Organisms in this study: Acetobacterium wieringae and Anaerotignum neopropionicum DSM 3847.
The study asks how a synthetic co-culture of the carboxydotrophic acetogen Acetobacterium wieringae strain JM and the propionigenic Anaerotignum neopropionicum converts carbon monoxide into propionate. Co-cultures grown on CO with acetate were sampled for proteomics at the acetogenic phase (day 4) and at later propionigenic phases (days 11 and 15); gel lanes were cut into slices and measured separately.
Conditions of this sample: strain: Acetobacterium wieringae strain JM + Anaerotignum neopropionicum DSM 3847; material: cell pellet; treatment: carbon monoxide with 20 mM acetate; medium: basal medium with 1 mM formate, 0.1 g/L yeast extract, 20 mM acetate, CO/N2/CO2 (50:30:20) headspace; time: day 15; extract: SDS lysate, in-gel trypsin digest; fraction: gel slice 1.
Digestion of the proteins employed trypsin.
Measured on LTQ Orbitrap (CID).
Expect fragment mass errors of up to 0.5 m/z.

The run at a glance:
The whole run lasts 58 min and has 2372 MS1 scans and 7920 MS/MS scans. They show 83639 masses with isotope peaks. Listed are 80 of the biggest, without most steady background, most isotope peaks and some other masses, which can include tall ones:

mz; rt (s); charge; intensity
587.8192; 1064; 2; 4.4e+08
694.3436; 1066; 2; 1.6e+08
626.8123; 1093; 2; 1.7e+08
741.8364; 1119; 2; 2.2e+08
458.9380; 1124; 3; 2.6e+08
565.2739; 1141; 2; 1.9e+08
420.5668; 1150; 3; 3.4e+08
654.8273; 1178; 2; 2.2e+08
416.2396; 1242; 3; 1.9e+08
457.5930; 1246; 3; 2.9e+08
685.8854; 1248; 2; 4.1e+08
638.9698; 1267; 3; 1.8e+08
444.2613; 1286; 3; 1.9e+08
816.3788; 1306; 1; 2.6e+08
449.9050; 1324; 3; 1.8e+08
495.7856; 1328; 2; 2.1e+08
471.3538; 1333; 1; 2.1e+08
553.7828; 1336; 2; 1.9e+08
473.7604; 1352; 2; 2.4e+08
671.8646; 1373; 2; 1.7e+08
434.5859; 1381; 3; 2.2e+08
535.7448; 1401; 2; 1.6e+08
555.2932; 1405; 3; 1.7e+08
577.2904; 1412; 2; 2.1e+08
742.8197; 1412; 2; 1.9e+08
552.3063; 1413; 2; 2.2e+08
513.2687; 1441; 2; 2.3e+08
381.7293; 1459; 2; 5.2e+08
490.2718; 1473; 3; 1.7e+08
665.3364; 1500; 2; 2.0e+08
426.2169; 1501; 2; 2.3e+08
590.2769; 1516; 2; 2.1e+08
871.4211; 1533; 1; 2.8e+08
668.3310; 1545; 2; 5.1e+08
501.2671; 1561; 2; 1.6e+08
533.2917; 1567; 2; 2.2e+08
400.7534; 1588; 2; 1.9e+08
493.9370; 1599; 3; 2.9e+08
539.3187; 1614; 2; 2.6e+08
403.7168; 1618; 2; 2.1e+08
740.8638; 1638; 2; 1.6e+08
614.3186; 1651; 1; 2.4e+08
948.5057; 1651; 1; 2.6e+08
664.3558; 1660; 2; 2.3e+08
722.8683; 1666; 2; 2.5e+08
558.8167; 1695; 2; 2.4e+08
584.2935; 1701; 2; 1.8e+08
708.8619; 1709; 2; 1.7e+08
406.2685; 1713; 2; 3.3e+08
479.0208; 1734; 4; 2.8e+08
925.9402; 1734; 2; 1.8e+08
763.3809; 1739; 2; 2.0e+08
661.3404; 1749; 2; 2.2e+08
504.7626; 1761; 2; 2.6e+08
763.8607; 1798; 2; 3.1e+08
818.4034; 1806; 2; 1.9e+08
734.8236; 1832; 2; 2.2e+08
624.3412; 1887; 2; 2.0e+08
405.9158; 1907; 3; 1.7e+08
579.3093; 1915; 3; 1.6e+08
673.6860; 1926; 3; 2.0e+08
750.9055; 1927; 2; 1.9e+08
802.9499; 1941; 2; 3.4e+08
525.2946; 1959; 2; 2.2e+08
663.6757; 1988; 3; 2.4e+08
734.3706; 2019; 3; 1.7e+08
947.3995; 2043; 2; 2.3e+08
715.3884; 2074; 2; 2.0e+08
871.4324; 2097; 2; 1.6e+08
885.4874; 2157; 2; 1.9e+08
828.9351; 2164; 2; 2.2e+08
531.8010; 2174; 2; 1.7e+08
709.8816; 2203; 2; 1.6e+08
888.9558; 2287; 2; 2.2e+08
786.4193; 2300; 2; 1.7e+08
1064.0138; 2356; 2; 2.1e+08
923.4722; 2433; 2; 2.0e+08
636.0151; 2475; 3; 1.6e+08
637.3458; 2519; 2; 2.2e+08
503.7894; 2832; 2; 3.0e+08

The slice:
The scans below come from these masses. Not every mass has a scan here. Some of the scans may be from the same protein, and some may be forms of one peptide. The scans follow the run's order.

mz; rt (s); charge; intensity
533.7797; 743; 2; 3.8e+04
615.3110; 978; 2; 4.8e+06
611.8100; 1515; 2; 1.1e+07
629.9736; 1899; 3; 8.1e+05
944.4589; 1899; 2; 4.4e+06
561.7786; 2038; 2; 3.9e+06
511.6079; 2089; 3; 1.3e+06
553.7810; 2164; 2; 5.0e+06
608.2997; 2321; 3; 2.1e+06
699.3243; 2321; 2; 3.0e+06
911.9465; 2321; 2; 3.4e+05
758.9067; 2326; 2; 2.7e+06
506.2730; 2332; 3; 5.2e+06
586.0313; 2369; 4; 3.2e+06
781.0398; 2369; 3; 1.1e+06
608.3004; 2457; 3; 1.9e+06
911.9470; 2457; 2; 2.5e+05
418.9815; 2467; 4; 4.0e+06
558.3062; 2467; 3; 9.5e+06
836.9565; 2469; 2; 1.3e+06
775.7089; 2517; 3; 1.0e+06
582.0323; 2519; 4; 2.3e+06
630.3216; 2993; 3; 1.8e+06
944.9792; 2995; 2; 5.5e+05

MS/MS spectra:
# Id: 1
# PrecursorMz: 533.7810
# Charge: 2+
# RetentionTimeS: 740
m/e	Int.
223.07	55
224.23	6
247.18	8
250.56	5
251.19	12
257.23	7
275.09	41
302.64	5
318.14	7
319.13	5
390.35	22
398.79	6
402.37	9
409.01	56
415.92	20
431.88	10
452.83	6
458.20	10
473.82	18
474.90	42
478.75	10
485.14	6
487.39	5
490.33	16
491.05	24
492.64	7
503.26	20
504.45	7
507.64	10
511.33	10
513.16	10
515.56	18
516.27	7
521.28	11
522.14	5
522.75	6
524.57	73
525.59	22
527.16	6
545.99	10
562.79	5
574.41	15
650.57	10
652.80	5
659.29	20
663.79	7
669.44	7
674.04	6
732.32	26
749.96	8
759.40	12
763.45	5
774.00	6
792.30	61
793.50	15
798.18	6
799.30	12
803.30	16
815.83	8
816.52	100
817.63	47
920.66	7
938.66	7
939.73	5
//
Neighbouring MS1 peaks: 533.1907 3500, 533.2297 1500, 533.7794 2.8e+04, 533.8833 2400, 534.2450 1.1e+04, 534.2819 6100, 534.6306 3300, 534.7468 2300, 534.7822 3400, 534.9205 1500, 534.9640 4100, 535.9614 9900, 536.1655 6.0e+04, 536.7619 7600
Interpreted peaks: y_8 (816.52) | precursor-H2O++ (524.57) | b_8 (792.30) | y_8++ (409.01) | a_2 (223.07) | y_8 M+1 (817.63) | y_2 (275.09) | y_3 (390.35) | y_4 (503.26) | b_7-H2O (659.29) | y_9++ (490.33) | y_5 (574.41) | b_2 (251.19) | y_7 (759.40) | y_4 M+1 (504.45) | y_2-H2O (257.23) | b_9 (920.66)
Suggested sequence: SYGGQALDKK (99%)

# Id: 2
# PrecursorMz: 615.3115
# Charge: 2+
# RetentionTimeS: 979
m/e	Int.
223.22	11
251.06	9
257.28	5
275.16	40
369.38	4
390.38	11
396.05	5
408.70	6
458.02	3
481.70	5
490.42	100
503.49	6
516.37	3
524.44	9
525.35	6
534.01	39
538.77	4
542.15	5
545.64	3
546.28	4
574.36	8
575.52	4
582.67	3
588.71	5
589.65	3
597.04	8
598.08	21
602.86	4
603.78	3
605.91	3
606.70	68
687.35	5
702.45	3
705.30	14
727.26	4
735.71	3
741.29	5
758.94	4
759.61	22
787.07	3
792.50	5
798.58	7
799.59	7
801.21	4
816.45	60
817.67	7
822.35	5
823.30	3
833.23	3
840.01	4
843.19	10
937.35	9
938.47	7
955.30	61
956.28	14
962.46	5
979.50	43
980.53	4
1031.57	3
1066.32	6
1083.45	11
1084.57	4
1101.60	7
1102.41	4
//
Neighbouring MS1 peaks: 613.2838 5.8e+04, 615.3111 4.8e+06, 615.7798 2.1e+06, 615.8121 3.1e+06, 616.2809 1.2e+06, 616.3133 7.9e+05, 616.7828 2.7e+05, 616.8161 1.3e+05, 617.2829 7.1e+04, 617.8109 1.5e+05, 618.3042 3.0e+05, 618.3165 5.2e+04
Against scan 1, the neutral mass is about 163.06 Da heavier. Recurring here: that scan's y_2, y_3, y_5, y_7, y_8, y_8++ and y_9++. Moved by the same mass: scan 1's b_8 to 955.30 (b_9 here), b_9 to 1083.45 (b_10 here).
Interpreted peaks: y_9++ (490.42) | precursor-H2O++ (606.70) | b_9 (955.30) | y_8 (816.45) | y_9 (979.50) | y_2 (275.16) | y_10++ (534.01) | y_7 (759.61) | b_9 M+1 (956.28) | b_10 (1083.45) | y_3 (390.38) | a_2 (223.22) | b_9-H2O (937.35) | b_2 (251.06) | y_5 (574.36) | y_8++ (408.70) | y_9-NH3 (962.46) | b_3-H2O (396.05) | b_8-H2O (822.35) | y_9 M+1 (980.53) | b_7 (727.26) | b_10 M+1 (1084.57) | y_5 M+1 (575.52) | y_6 (702.45)
Suggested sequence: YSYGGQALDKK (99%)

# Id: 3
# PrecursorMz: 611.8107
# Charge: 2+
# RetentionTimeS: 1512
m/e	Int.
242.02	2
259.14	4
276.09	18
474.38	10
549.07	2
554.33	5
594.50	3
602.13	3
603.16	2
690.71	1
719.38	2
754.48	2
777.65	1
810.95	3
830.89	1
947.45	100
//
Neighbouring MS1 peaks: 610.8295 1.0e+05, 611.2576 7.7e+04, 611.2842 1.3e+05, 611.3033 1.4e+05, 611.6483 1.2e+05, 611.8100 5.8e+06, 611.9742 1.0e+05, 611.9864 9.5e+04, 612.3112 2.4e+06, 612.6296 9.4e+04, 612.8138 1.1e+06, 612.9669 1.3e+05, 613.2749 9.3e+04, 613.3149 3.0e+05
Interpreted peaks: y_9 (947.45) | y_2 or b_2 (276.09) | y_9++ (474.38) | y_7 (719.38)
Suggested sequence: FQPMTGITAEK (60%) / anything else (40%)

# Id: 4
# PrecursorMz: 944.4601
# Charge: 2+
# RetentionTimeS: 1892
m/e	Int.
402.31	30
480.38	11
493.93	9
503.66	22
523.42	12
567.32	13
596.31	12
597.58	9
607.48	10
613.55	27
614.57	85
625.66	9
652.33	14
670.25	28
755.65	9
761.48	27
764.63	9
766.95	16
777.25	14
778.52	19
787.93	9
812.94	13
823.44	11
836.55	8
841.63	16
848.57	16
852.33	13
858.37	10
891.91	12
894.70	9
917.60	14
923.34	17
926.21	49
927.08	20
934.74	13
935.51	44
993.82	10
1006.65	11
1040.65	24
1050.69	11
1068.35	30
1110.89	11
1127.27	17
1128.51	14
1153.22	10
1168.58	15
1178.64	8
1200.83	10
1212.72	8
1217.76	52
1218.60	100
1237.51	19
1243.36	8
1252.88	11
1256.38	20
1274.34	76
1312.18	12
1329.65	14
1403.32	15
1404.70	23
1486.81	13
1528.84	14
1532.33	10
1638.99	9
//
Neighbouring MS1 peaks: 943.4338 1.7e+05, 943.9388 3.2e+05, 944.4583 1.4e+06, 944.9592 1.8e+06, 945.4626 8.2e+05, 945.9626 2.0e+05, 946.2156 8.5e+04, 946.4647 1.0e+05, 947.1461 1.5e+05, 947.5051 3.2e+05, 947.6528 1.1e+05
Interpreted peaks: y_12 (1218.60) | y_6 (614.57) | y_4 (402.31) | b_6 (670.25) | y_7 (761.48) | b_10 (1040.65) | y_14 (1404.70) | y_15++ (766.95) | y_8 (848.57) | y_13-H2O (1329.65) | b_6-H2O (652.33) | y_9-H2O (917.60) | b_14 (1486.81) | y_6-H2O (596.31) | b_5-H2O (523.42) | y_16++ (823.44) | y_10 (1006.65)
Suggested sequence: ELIQGEPDASSFPN(+0.98)GGLR (95%)

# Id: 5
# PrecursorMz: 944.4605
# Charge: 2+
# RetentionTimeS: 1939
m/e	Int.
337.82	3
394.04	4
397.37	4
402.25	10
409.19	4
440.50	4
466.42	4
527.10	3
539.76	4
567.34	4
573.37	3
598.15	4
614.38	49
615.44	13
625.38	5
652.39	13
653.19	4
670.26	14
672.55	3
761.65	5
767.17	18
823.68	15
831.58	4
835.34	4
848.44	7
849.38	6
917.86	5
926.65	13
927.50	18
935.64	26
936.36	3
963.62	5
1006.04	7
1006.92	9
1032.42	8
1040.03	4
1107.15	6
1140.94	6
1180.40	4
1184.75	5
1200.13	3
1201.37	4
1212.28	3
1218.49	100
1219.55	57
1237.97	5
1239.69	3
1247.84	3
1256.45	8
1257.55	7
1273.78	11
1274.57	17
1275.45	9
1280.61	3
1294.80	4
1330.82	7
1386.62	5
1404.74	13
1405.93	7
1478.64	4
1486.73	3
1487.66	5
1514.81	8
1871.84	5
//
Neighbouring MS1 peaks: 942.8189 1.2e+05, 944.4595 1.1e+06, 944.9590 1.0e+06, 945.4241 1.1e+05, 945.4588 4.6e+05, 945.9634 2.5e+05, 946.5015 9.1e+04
The same precursor as scan 4. Shared peaks include that scan's b_14, y_4, y_6, y_7, y_8, y_12, y_14 and y_16++.
Interpreted peaks: y_12 (1218.49) | y_12 M+1 (1219.55) | y_6 (614.38) | b_7 or y_15++ (767.17) | b_12 (1274.57) | y_16++ (823.68) | b_6 (670.26) | b_6-H2O (652.39) | y_6 M+1 (615.44) | y_14 (1404.74) | y_4 (402.25) | b_12 M+1 (1275.45) | b_12-H2O (1256.45) | y_15-H2O (1514.81) | y_14 M+1 (1405.93) | y_8 (848.44) | y_7 (761.65) | y_14-H2O (1386.62) | b_4-H2O (466.42) | b_9-NH3 (936.36) | b_14 (1486.73)
Suggested sequence: ELIQGEPDASSFPN(+0.98)GGLR (98%)

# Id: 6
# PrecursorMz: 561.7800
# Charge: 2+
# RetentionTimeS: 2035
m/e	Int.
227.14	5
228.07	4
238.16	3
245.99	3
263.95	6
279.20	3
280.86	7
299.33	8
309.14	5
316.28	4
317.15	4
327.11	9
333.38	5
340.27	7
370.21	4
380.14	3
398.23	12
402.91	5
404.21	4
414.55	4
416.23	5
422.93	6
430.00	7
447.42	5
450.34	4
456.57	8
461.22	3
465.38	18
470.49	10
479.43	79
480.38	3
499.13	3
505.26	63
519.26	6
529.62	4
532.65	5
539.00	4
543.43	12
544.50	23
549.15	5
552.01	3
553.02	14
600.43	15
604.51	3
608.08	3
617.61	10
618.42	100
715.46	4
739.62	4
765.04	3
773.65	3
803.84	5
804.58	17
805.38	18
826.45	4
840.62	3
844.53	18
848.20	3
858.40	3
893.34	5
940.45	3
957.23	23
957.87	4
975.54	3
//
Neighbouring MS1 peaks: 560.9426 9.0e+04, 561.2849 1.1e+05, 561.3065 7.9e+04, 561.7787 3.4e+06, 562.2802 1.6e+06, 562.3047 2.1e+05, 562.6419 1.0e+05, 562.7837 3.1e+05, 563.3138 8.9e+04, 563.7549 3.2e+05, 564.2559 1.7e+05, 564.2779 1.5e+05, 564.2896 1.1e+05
Interpreted peaks: b_5 (618.42) | b_8++ or y_8-H2O++ (479.43) | y_4 (505.26) | b_7 (844.53) | b_5-H2O (600.43) | precursor-H2O++ (553.02) | b_4 (519.26) | b_7-H2O (826.45) | y_8 (975.54) | y_5 (604.51) | y_2 (279.20) | b_8-NH3 (940.45)
Suggested sequence: M(+15.99)ENKVPELF (99%)

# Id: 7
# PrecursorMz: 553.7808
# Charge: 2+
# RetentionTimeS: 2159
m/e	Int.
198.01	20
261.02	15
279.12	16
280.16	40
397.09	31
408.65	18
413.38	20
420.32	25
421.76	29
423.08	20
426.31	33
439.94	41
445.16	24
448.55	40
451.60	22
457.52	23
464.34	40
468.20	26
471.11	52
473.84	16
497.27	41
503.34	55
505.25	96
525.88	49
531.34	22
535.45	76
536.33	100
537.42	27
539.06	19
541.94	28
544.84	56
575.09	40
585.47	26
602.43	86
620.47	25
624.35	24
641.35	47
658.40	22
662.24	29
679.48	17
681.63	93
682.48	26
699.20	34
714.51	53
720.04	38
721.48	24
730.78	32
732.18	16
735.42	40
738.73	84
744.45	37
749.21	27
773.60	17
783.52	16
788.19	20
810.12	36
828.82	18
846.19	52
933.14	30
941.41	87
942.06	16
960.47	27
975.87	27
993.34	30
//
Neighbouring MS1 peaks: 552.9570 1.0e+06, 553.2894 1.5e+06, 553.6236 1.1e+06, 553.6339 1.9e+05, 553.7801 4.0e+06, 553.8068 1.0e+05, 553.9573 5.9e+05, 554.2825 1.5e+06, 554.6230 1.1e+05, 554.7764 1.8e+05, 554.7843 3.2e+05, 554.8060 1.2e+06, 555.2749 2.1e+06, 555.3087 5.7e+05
Compared with scan 6, the neutral mass is about 16.00 Da lighter. The peaks in common include scan 6's y_2 and y_4. Shifted by that mass: that scan's b_4 to 503.34, b_5 to 602.43.
Interpreted peaks: y_4 (505.25) | b_8 (941.41) | b_5 (602.43) | precursor-H2O++ (544.84) | b_4 (503.34) | y_7 (846.19) | b_6 (699.20) | y_2 (279.12) | y_6 (732.18) | b_2 (261.02)
Suggested sequence: MENKVPELF (99%)

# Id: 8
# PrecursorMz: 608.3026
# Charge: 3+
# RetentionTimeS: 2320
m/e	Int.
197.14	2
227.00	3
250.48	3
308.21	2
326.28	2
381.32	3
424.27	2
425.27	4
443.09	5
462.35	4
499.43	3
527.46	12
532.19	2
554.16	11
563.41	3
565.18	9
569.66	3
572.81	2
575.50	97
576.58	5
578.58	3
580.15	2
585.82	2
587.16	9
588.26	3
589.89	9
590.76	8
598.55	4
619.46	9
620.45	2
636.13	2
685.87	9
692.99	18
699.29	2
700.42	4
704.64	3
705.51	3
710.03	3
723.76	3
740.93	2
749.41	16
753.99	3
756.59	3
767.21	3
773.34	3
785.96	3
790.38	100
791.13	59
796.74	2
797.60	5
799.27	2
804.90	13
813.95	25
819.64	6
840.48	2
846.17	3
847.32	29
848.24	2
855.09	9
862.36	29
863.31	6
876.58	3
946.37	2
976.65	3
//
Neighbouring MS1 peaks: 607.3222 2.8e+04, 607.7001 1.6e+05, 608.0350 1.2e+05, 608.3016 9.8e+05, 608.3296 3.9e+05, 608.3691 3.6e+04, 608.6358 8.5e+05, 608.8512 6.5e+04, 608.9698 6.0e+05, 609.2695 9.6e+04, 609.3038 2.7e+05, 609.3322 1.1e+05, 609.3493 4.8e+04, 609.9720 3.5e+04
Interpreted peaks: y_15+++ (575.50) | y_15++ (862.36) | y_7 (847.32) | y_14++ (813.95) | y_12++ (692.99) | y_13++ (749.41) | y_14-H2O++ (804.90) | y_11++ (619.46) | y_6 (700.42) | y_5 (563.41) | b_14++ (773.34) | b_2 (197.14) | y_8 (946.37) | y_7 M+1 (848.24) | b_3 (326.28)
Suggested sequence: VPELFGSM(+15.99)VFHEGVMK (99%)

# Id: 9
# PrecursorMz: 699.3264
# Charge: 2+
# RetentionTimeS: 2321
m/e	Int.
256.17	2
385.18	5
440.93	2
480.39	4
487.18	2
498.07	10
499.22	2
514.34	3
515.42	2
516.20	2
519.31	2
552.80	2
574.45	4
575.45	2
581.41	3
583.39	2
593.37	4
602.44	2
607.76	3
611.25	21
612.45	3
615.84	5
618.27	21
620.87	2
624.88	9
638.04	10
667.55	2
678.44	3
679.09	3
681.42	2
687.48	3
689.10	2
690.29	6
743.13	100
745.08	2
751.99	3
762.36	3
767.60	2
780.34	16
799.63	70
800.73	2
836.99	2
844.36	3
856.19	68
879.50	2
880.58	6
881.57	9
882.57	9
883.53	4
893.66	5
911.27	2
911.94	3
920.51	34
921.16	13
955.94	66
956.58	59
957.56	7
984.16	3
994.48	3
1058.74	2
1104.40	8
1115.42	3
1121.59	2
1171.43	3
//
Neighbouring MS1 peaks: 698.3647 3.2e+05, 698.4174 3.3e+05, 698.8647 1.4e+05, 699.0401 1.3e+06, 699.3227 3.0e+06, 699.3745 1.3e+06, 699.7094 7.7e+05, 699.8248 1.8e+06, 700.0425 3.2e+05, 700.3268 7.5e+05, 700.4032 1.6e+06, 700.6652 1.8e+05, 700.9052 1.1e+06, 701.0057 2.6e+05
Relative to scan 6, the neutral mass is about 275.09 Da heavier. The peaks in common include scan 6's b_5 and b_7. Shifted by that mass: that scan's y_4 to 780.34 (y_7 here).
Interpreted peaks: b_5 (618.27) | y_7 (780.34) | b_11++ (624.88) | precursor-H2O++ (690.29) | b_7 (844.36) | y_7-H2O (762.36)
Suggested sequence: M(+15.99)ENKVPELFGSM (90%)

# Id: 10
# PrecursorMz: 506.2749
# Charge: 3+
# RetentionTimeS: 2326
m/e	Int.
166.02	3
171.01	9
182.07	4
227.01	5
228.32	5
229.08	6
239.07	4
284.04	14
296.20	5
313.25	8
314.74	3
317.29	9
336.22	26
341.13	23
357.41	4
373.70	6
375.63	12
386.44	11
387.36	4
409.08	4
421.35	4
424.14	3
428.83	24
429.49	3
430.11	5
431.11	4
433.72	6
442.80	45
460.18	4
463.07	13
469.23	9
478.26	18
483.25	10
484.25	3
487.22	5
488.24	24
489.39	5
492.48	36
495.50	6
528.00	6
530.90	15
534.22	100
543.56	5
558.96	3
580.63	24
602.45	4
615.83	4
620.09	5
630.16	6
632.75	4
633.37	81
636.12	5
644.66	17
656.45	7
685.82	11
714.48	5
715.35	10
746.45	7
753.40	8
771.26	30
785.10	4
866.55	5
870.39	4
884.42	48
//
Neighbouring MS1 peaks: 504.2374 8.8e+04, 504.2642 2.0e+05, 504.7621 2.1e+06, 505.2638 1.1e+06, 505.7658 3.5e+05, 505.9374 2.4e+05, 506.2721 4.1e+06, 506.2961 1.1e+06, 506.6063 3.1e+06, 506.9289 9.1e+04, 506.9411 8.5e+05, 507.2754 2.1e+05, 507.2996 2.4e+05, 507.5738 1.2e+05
Interpreted peaks: y_5 (534.22) | y_6 (633.37) | b_8 (884.42) | b_8++ (442.80) | b_9++ (492.48) | b_7 (771.26) | y_11++ (580.63) | y_12++ (644.66) | y_4 (463.07) | b_7++ (386.44) | b_13++ (685.82) | b_9-H2O++ (483.25) | y_6++ (317.29) | b_4-NH3 (469.23) | b_7-H2O (753.40) | b_6 (656.45) | y_7 (746.45) | b_2 (229.08) | y_7++ (373.70)
Suggested sequence: LDKEVADIVANAMK (99%)

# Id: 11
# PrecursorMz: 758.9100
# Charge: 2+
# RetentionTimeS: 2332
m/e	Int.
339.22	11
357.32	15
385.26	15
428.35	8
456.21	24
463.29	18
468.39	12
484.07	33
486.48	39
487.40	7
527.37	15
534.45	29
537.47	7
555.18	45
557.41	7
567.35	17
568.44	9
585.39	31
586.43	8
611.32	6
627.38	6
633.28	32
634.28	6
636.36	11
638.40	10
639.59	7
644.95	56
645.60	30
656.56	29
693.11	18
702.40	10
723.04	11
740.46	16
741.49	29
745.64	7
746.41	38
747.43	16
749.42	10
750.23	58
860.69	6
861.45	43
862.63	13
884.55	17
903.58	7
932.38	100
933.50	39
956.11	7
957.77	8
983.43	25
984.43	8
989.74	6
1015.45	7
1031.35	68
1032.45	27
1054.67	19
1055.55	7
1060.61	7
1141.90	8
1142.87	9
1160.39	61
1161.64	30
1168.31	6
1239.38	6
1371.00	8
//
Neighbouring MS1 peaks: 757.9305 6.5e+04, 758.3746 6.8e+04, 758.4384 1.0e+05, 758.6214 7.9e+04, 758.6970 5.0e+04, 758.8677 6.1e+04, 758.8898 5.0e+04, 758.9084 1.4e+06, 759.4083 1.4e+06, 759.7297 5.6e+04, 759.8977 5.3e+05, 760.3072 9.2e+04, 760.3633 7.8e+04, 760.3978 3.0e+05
The same neutral mass as scan 10, in a different charge state and at about the same time. The peaks in common include that scan's b_6, b_8, y_4, y_5, y_6, y_7 and y_12++.
Interpreted peaks: y_9 (932.38) | y_10 (1031.35) | y_11 (1160.39) | precursor-H2O++ (750.23) | y_12++ (644.95) | y_8 (861.45) | y_9 M+1 (933.50) | b_4 (486.48) | y_7 (746.41) | y_6 (633.28) | b_5 (585.39) | y_5 (534.45) | b_6 (656.56) | y_10 M+1 (1032.45) | b_9 (983.43) | b_10 (1054.67) | y_4 (463.29) | b_8 (884.55) | b_5-H2O (567.35) | y_7 M+1 (747.43) | b_3 (357.32) | y_8 M+1 (862.63) | b_4-H2O (468.39) | b_3-H2O (339.22) | y_13++ (702.40) | b_6-H2O (638.40) | b_9 M+1 (984.43) | b_5 M+1 (586.43) | b_4 M+1 (487.40) | b_10 M+1 (1055.55) | a_5 (557.41) | y_6 M+1 (634.28)
Suggested sequence: LDKEVADIVANAMK (99%)

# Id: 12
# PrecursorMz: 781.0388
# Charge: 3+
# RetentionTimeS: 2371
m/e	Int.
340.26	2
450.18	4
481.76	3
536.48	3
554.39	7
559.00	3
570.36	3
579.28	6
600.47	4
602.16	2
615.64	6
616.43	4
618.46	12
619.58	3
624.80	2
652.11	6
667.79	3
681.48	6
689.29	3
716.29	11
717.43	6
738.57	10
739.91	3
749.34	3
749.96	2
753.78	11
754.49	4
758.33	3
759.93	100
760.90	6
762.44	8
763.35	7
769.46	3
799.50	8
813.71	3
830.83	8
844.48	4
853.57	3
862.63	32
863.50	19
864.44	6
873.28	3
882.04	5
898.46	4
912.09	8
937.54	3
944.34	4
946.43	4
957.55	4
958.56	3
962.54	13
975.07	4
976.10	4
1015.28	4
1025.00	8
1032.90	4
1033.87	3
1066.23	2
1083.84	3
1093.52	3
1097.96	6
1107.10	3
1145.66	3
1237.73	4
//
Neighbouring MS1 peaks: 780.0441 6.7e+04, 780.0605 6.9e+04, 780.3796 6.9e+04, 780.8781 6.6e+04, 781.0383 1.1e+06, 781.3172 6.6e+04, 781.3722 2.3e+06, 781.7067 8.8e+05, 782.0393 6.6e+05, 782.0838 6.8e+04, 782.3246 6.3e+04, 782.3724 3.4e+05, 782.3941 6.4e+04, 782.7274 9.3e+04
Interpreted peaks: y_15++ (862.63) | y_8 (962.54) | b_5 (618.46) | y_6 (716.29) | y_16++ (912.09) | y_6 M+1 (717.43) | y_5 (579.28) | b_15++ (882.04) | b_17++ (975.07) | b_8 (957.55) | b_7 (844.48) | y_4 (450.18) | y_11 (1237.73) | y_9 (1093.52) | b_8 M+1 (958.56)
Suggested sequence: M(+15.99)ENKVPELFGSMVFHEGVM(+15.99)K (99%)

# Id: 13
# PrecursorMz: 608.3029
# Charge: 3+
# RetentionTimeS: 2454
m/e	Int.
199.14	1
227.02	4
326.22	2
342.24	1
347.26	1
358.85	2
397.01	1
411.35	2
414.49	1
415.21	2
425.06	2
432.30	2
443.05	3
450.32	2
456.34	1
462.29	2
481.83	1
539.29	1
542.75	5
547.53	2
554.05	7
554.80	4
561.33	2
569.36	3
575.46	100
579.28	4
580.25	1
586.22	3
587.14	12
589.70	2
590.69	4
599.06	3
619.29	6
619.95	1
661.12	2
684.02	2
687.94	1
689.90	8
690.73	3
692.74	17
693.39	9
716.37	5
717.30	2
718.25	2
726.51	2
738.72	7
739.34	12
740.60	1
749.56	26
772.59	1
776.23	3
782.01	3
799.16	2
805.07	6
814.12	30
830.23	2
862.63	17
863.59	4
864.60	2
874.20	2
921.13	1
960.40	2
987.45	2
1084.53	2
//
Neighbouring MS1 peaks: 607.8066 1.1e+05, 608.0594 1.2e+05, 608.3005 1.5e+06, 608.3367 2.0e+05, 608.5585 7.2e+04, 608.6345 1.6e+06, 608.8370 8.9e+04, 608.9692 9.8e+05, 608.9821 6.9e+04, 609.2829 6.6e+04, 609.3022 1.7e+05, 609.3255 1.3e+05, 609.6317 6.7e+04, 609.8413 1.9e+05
The same precursor as scan 8, but 2 min later. A modification may sit on another residue here, which would move the fragments between the two sites. The peaks in common include that scan's y_11++, y_12++, y_13++, y_14++, y_15++ and y_15+++.
Interpreted peaks: y_15+++ (575.46) | y_14++ (814.12) | y_13++ (749.56) | y_12++ (692.74) | y_15++ (862.63) | y_14-H2O++ (805.07) | y_11++ (619.29) | y_6 (716.37) | y_10++ (590.69) | y_5 (579.28) | b_5 (586.22) | y_5-H2O (561.33) | y_6++ (358.85) | y_6 M+1 (717.30) | y_5 M+1 (580.25)
Suggested sequence: VPELFGSMVFHEGVM(+15.99)K (99%)

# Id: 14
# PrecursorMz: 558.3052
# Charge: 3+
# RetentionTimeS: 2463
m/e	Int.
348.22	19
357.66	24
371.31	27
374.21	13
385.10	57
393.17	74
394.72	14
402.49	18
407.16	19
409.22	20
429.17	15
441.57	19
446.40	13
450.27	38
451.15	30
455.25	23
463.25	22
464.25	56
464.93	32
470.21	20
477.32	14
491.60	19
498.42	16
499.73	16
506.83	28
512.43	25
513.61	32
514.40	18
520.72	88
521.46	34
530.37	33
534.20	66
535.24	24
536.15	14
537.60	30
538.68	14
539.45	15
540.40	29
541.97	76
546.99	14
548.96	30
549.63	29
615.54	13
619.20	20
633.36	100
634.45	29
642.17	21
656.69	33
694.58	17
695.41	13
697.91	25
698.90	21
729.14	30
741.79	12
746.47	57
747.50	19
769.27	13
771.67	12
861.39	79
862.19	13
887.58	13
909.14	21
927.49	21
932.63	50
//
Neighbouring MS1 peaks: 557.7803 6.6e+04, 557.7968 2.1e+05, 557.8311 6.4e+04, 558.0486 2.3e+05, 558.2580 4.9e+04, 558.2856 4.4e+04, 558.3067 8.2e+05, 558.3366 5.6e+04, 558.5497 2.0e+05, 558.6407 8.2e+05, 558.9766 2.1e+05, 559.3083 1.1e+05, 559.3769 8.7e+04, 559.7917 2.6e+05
Relative to scan 11, the neutral mass is about 156.09 Da heavier. Recurring here: that scan's y_4, y_5, y_6, y_7, y_8 and y_9.
Interpreted peaks: y_6 (633.36) | b_9++ (520.72) | y_8 (861.39) | y_5 (534.20) | y_7 (746.47) | b_3 (385.10) | b_8++ (464.25) | y_9 (932.63) | y_6 M+1 (634.45) | b_6++ (371.31) | y_5 M+1 (535.24) | y_4 (463.25) | b_8 (927.49) | y_7 M+1 (747.50)
Suggested sequence: RLDKEVADIVANAMK (99%)

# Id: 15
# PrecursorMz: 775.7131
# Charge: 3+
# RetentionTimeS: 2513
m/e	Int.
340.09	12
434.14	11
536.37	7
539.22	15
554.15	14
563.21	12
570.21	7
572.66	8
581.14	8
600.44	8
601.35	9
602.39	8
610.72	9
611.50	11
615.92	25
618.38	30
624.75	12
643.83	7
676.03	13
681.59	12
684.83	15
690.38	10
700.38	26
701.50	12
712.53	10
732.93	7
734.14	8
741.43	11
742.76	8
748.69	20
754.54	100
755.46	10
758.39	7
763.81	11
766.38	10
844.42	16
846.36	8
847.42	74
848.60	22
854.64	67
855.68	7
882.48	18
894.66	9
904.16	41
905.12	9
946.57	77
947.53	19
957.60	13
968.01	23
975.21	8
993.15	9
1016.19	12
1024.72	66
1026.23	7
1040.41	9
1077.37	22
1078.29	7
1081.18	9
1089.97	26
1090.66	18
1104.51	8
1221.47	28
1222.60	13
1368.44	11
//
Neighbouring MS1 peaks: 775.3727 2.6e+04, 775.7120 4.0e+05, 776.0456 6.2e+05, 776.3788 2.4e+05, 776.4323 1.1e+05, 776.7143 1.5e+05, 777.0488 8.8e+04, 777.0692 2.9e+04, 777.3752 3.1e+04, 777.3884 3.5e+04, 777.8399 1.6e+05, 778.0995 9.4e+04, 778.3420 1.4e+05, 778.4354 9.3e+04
Relative to scan 12, the neutral mass is about 15.98 Da lighter. The peaks in common include that scan's b_5, b_7, b_8 and b_17++. Shifted by that mass: scan 12's y_4 to 434.14, y_5 to 563.21, y_6 to 700.38, y_9 to 1077.37, y_11 to 1221.47.
Interpreted peaks: y_8 or b_16++ (946.57) | y_7 (847.42) | y_15++ (854.64) | b_18++ (1024.72) | y_16++ (904.16) | b_5 (618.38) | y_11 (1221.47) | y_6 (700.38) | b_19++ or y_19++ (1089.97) | b_11-H2O++ (615.92) | y_17++ (968.01) | y_9 (1077.37) | y_7 M+1 (848.60) | b_7 (844.42) | y_12++ (684.83) | y_11 M+1 (1222.60) | y_12-H2O++ (676.03) | b_8 (957.60) | b_12-H2O++ (681.59) | y_6 M+1 (701.50) | y_5 (563.21) | b_11++ (624.75) | y_11++ (611.50) | y_13++ (741.43) | y_4 (434.14) | b_12++ (690.38) | b_5-NH3 (601.35) | b_9 (1104.51) | b_17++ (975.21) | y_15+++ (570.21) | y_9 M+1 (1078.29)
Suggested sequence: M(+15.99)ENKVPELFGSMVFHEGVMK (99%)

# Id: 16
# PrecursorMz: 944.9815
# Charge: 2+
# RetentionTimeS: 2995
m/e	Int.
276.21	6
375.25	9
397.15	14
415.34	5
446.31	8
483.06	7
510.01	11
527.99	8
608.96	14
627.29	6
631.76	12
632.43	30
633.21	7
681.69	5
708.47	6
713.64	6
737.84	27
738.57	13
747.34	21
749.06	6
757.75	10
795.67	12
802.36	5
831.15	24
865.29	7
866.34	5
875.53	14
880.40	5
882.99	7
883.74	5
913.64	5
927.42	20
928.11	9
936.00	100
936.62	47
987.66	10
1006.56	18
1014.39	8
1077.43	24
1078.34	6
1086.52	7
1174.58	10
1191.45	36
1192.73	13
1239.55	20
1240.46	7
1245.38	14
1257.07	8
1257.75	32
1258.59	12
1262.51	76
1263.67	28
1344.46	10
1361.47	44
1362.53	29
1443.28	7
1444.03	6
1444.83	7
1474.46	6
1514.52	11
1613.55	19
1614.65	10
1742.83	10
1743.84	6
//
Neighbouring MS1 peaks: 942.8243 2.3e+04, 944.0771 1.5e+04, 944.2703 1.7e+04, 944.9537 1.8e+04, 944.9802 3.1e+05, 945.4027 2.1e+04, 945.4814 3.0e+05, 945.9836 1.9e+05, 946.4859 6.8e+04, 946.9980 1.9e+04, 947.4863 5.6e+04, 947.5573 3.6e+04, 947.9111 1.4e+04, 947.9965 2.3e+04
Interpreted peaks: precursor-H2O++ (936.00) | y_11 (1262.51) | y_12 (1361.47) | y_10 (1191.45) | b_12 (1257.75) | y_5 (632.43) | y_12 M+1 (1362.53) | y_11 M+1 (1263.67) | y_13++ (737.84) | y_15++ (831.15) | y_9 (1077.43) | y_6 (747.34) | b_12-H2O (1239.55) | b_15 (1613.55) | y_8 (1006.56) | y_7 (875.53) | b_4-H2O (397.15) | y_11++ (631.76) | y_14++ (795.67) | b_12 M+1 (1258.59) | b_5-H2O (510.01) | b_14 (1514.52) | y_10-NH3 (1174.58) | b_15 M+1 (1614.65) | b_16 (1742.83) | b_14++ (757.75) | y_12-NH3 (1344.46) | y_3 (375.25) | b_5 (527.99) | y_4 (446.31) | b_10 (1014.39) | b_9-H2O (865.29) | y_9 M+1 (1078.34) | b_16 M+1 (1743.84) | b_6 (627.29) | y_2 (276.21) | y_16++ (880.40) | b_4 (415.34)
Suggested sequence: EVADIVANAMKDWAVEK (99%)

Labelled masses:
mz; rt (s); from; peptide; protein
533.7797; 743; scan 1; SYGGQALDKK; Glutamine synthetase (A0A136WDX0)
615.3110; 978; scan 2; YSYGGQALDKK; Glutamine synthetase (A0A136WDX0)
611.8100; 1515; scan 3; FQPMTGITAEK (uncertain); Glutamine synthetase (A0A136WDX0), if the peptide is right
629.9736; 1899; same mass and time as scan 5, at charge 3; ELIQGEPDASSFPN(+0.98)GGLR; Glutamine synthetase (A0A136WDX0)
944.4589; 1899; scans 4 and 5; ELIQGEPDASSFPN(+0.98)GGLR; Glutamine synthetase (A0A136WDX0)
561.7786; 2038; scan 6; M(+15.99)ENKVPELF; Glutamine synthetase (A0A136WDX0)
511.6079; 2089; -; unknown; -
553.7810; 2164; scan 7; MENKVPELF; Glutamine synthetase (A0A136WDX0)
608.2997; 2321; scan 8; VPELFGSM(+15.99)VFHEGVMK; Glutamine synthetase (A0A136WDX0)
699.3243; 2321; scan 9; M(+15.99)ENKVPELFGSM; Glutamine synthetase (A0A136WDX0)
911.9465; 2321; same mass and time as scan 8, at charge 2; VPELFGSM(+15.99)VFHEGVMK; Glutamine synthetase (A0A136WDX0)
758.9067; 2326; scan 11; LDKEVADIVANAMK; Glutamine synthetase (A0A136WDX0)
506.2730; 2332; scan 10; LDKEVADIVANAMK; Glutamine synthetase (A0A136WDX0)
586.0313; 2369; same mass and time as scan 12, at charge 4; M(+15.99)ENKVPELFGSMVFHEGVM(+15.99)K; Glutamine synthetase (A0A136WDX0)
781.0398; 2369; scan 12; M(+15.99)ENKVPELFGSMVFHEGVM(+15.99)K; Glutamine synthetase (A0A136WDX0)
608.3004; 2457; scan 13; VPELFGSMVFHEGVM(+15.99)K; Glutamine synthetase (A0A136WDX0)
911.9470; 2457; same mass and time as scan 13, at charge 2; VPELFGSMVFHEGVM(+15.99)K; Glutamine synthetase (A0A136WDX0)
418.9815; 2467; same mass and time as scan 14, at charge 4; RLDKEVADIVANAMK; Glutamine synthetase (A0A136WDX0)
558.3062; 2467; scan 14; RLDKEVADIVANAMK; Glutamine synthetase (A0A136WDX0)
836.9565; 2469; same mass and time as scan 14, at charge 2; RLDKEVADIVANAMK; Glutamine synthetase (A0A136WDX0)
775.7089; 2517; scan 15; M(+15.99)ENKVPELFGSMVFHEGVMK; Glutamine synthetase (A0A136WDX0)
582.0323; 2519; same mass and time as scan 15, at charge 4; M(+15.99)ENKVPELFGSMVFHEGVMK; Glutamine synthetase (A0A136WDX0)
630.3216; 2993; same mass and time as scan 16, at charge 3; EVADIVANAMKDWAVEK; Glutamine synthetase (A0A136WDX0)
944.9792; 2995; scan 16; EVADIVANAMKDWAVEK; Glutamine synthetase (A0A136WDX0)

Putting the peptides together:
- Scans 1, 2, 4, 5, 6, 7, 8, 9, 10, 11, 12, 13, 14, 15 and 16: 10 peptides of Glutamine synthetase (glnA_1, A0A136WDX0, Anaerotignum neopropionicum). These scans cover residues 1-20, 40-60, 100-117 and 148-158 of its 698 residues. Scan 3 may belong here too.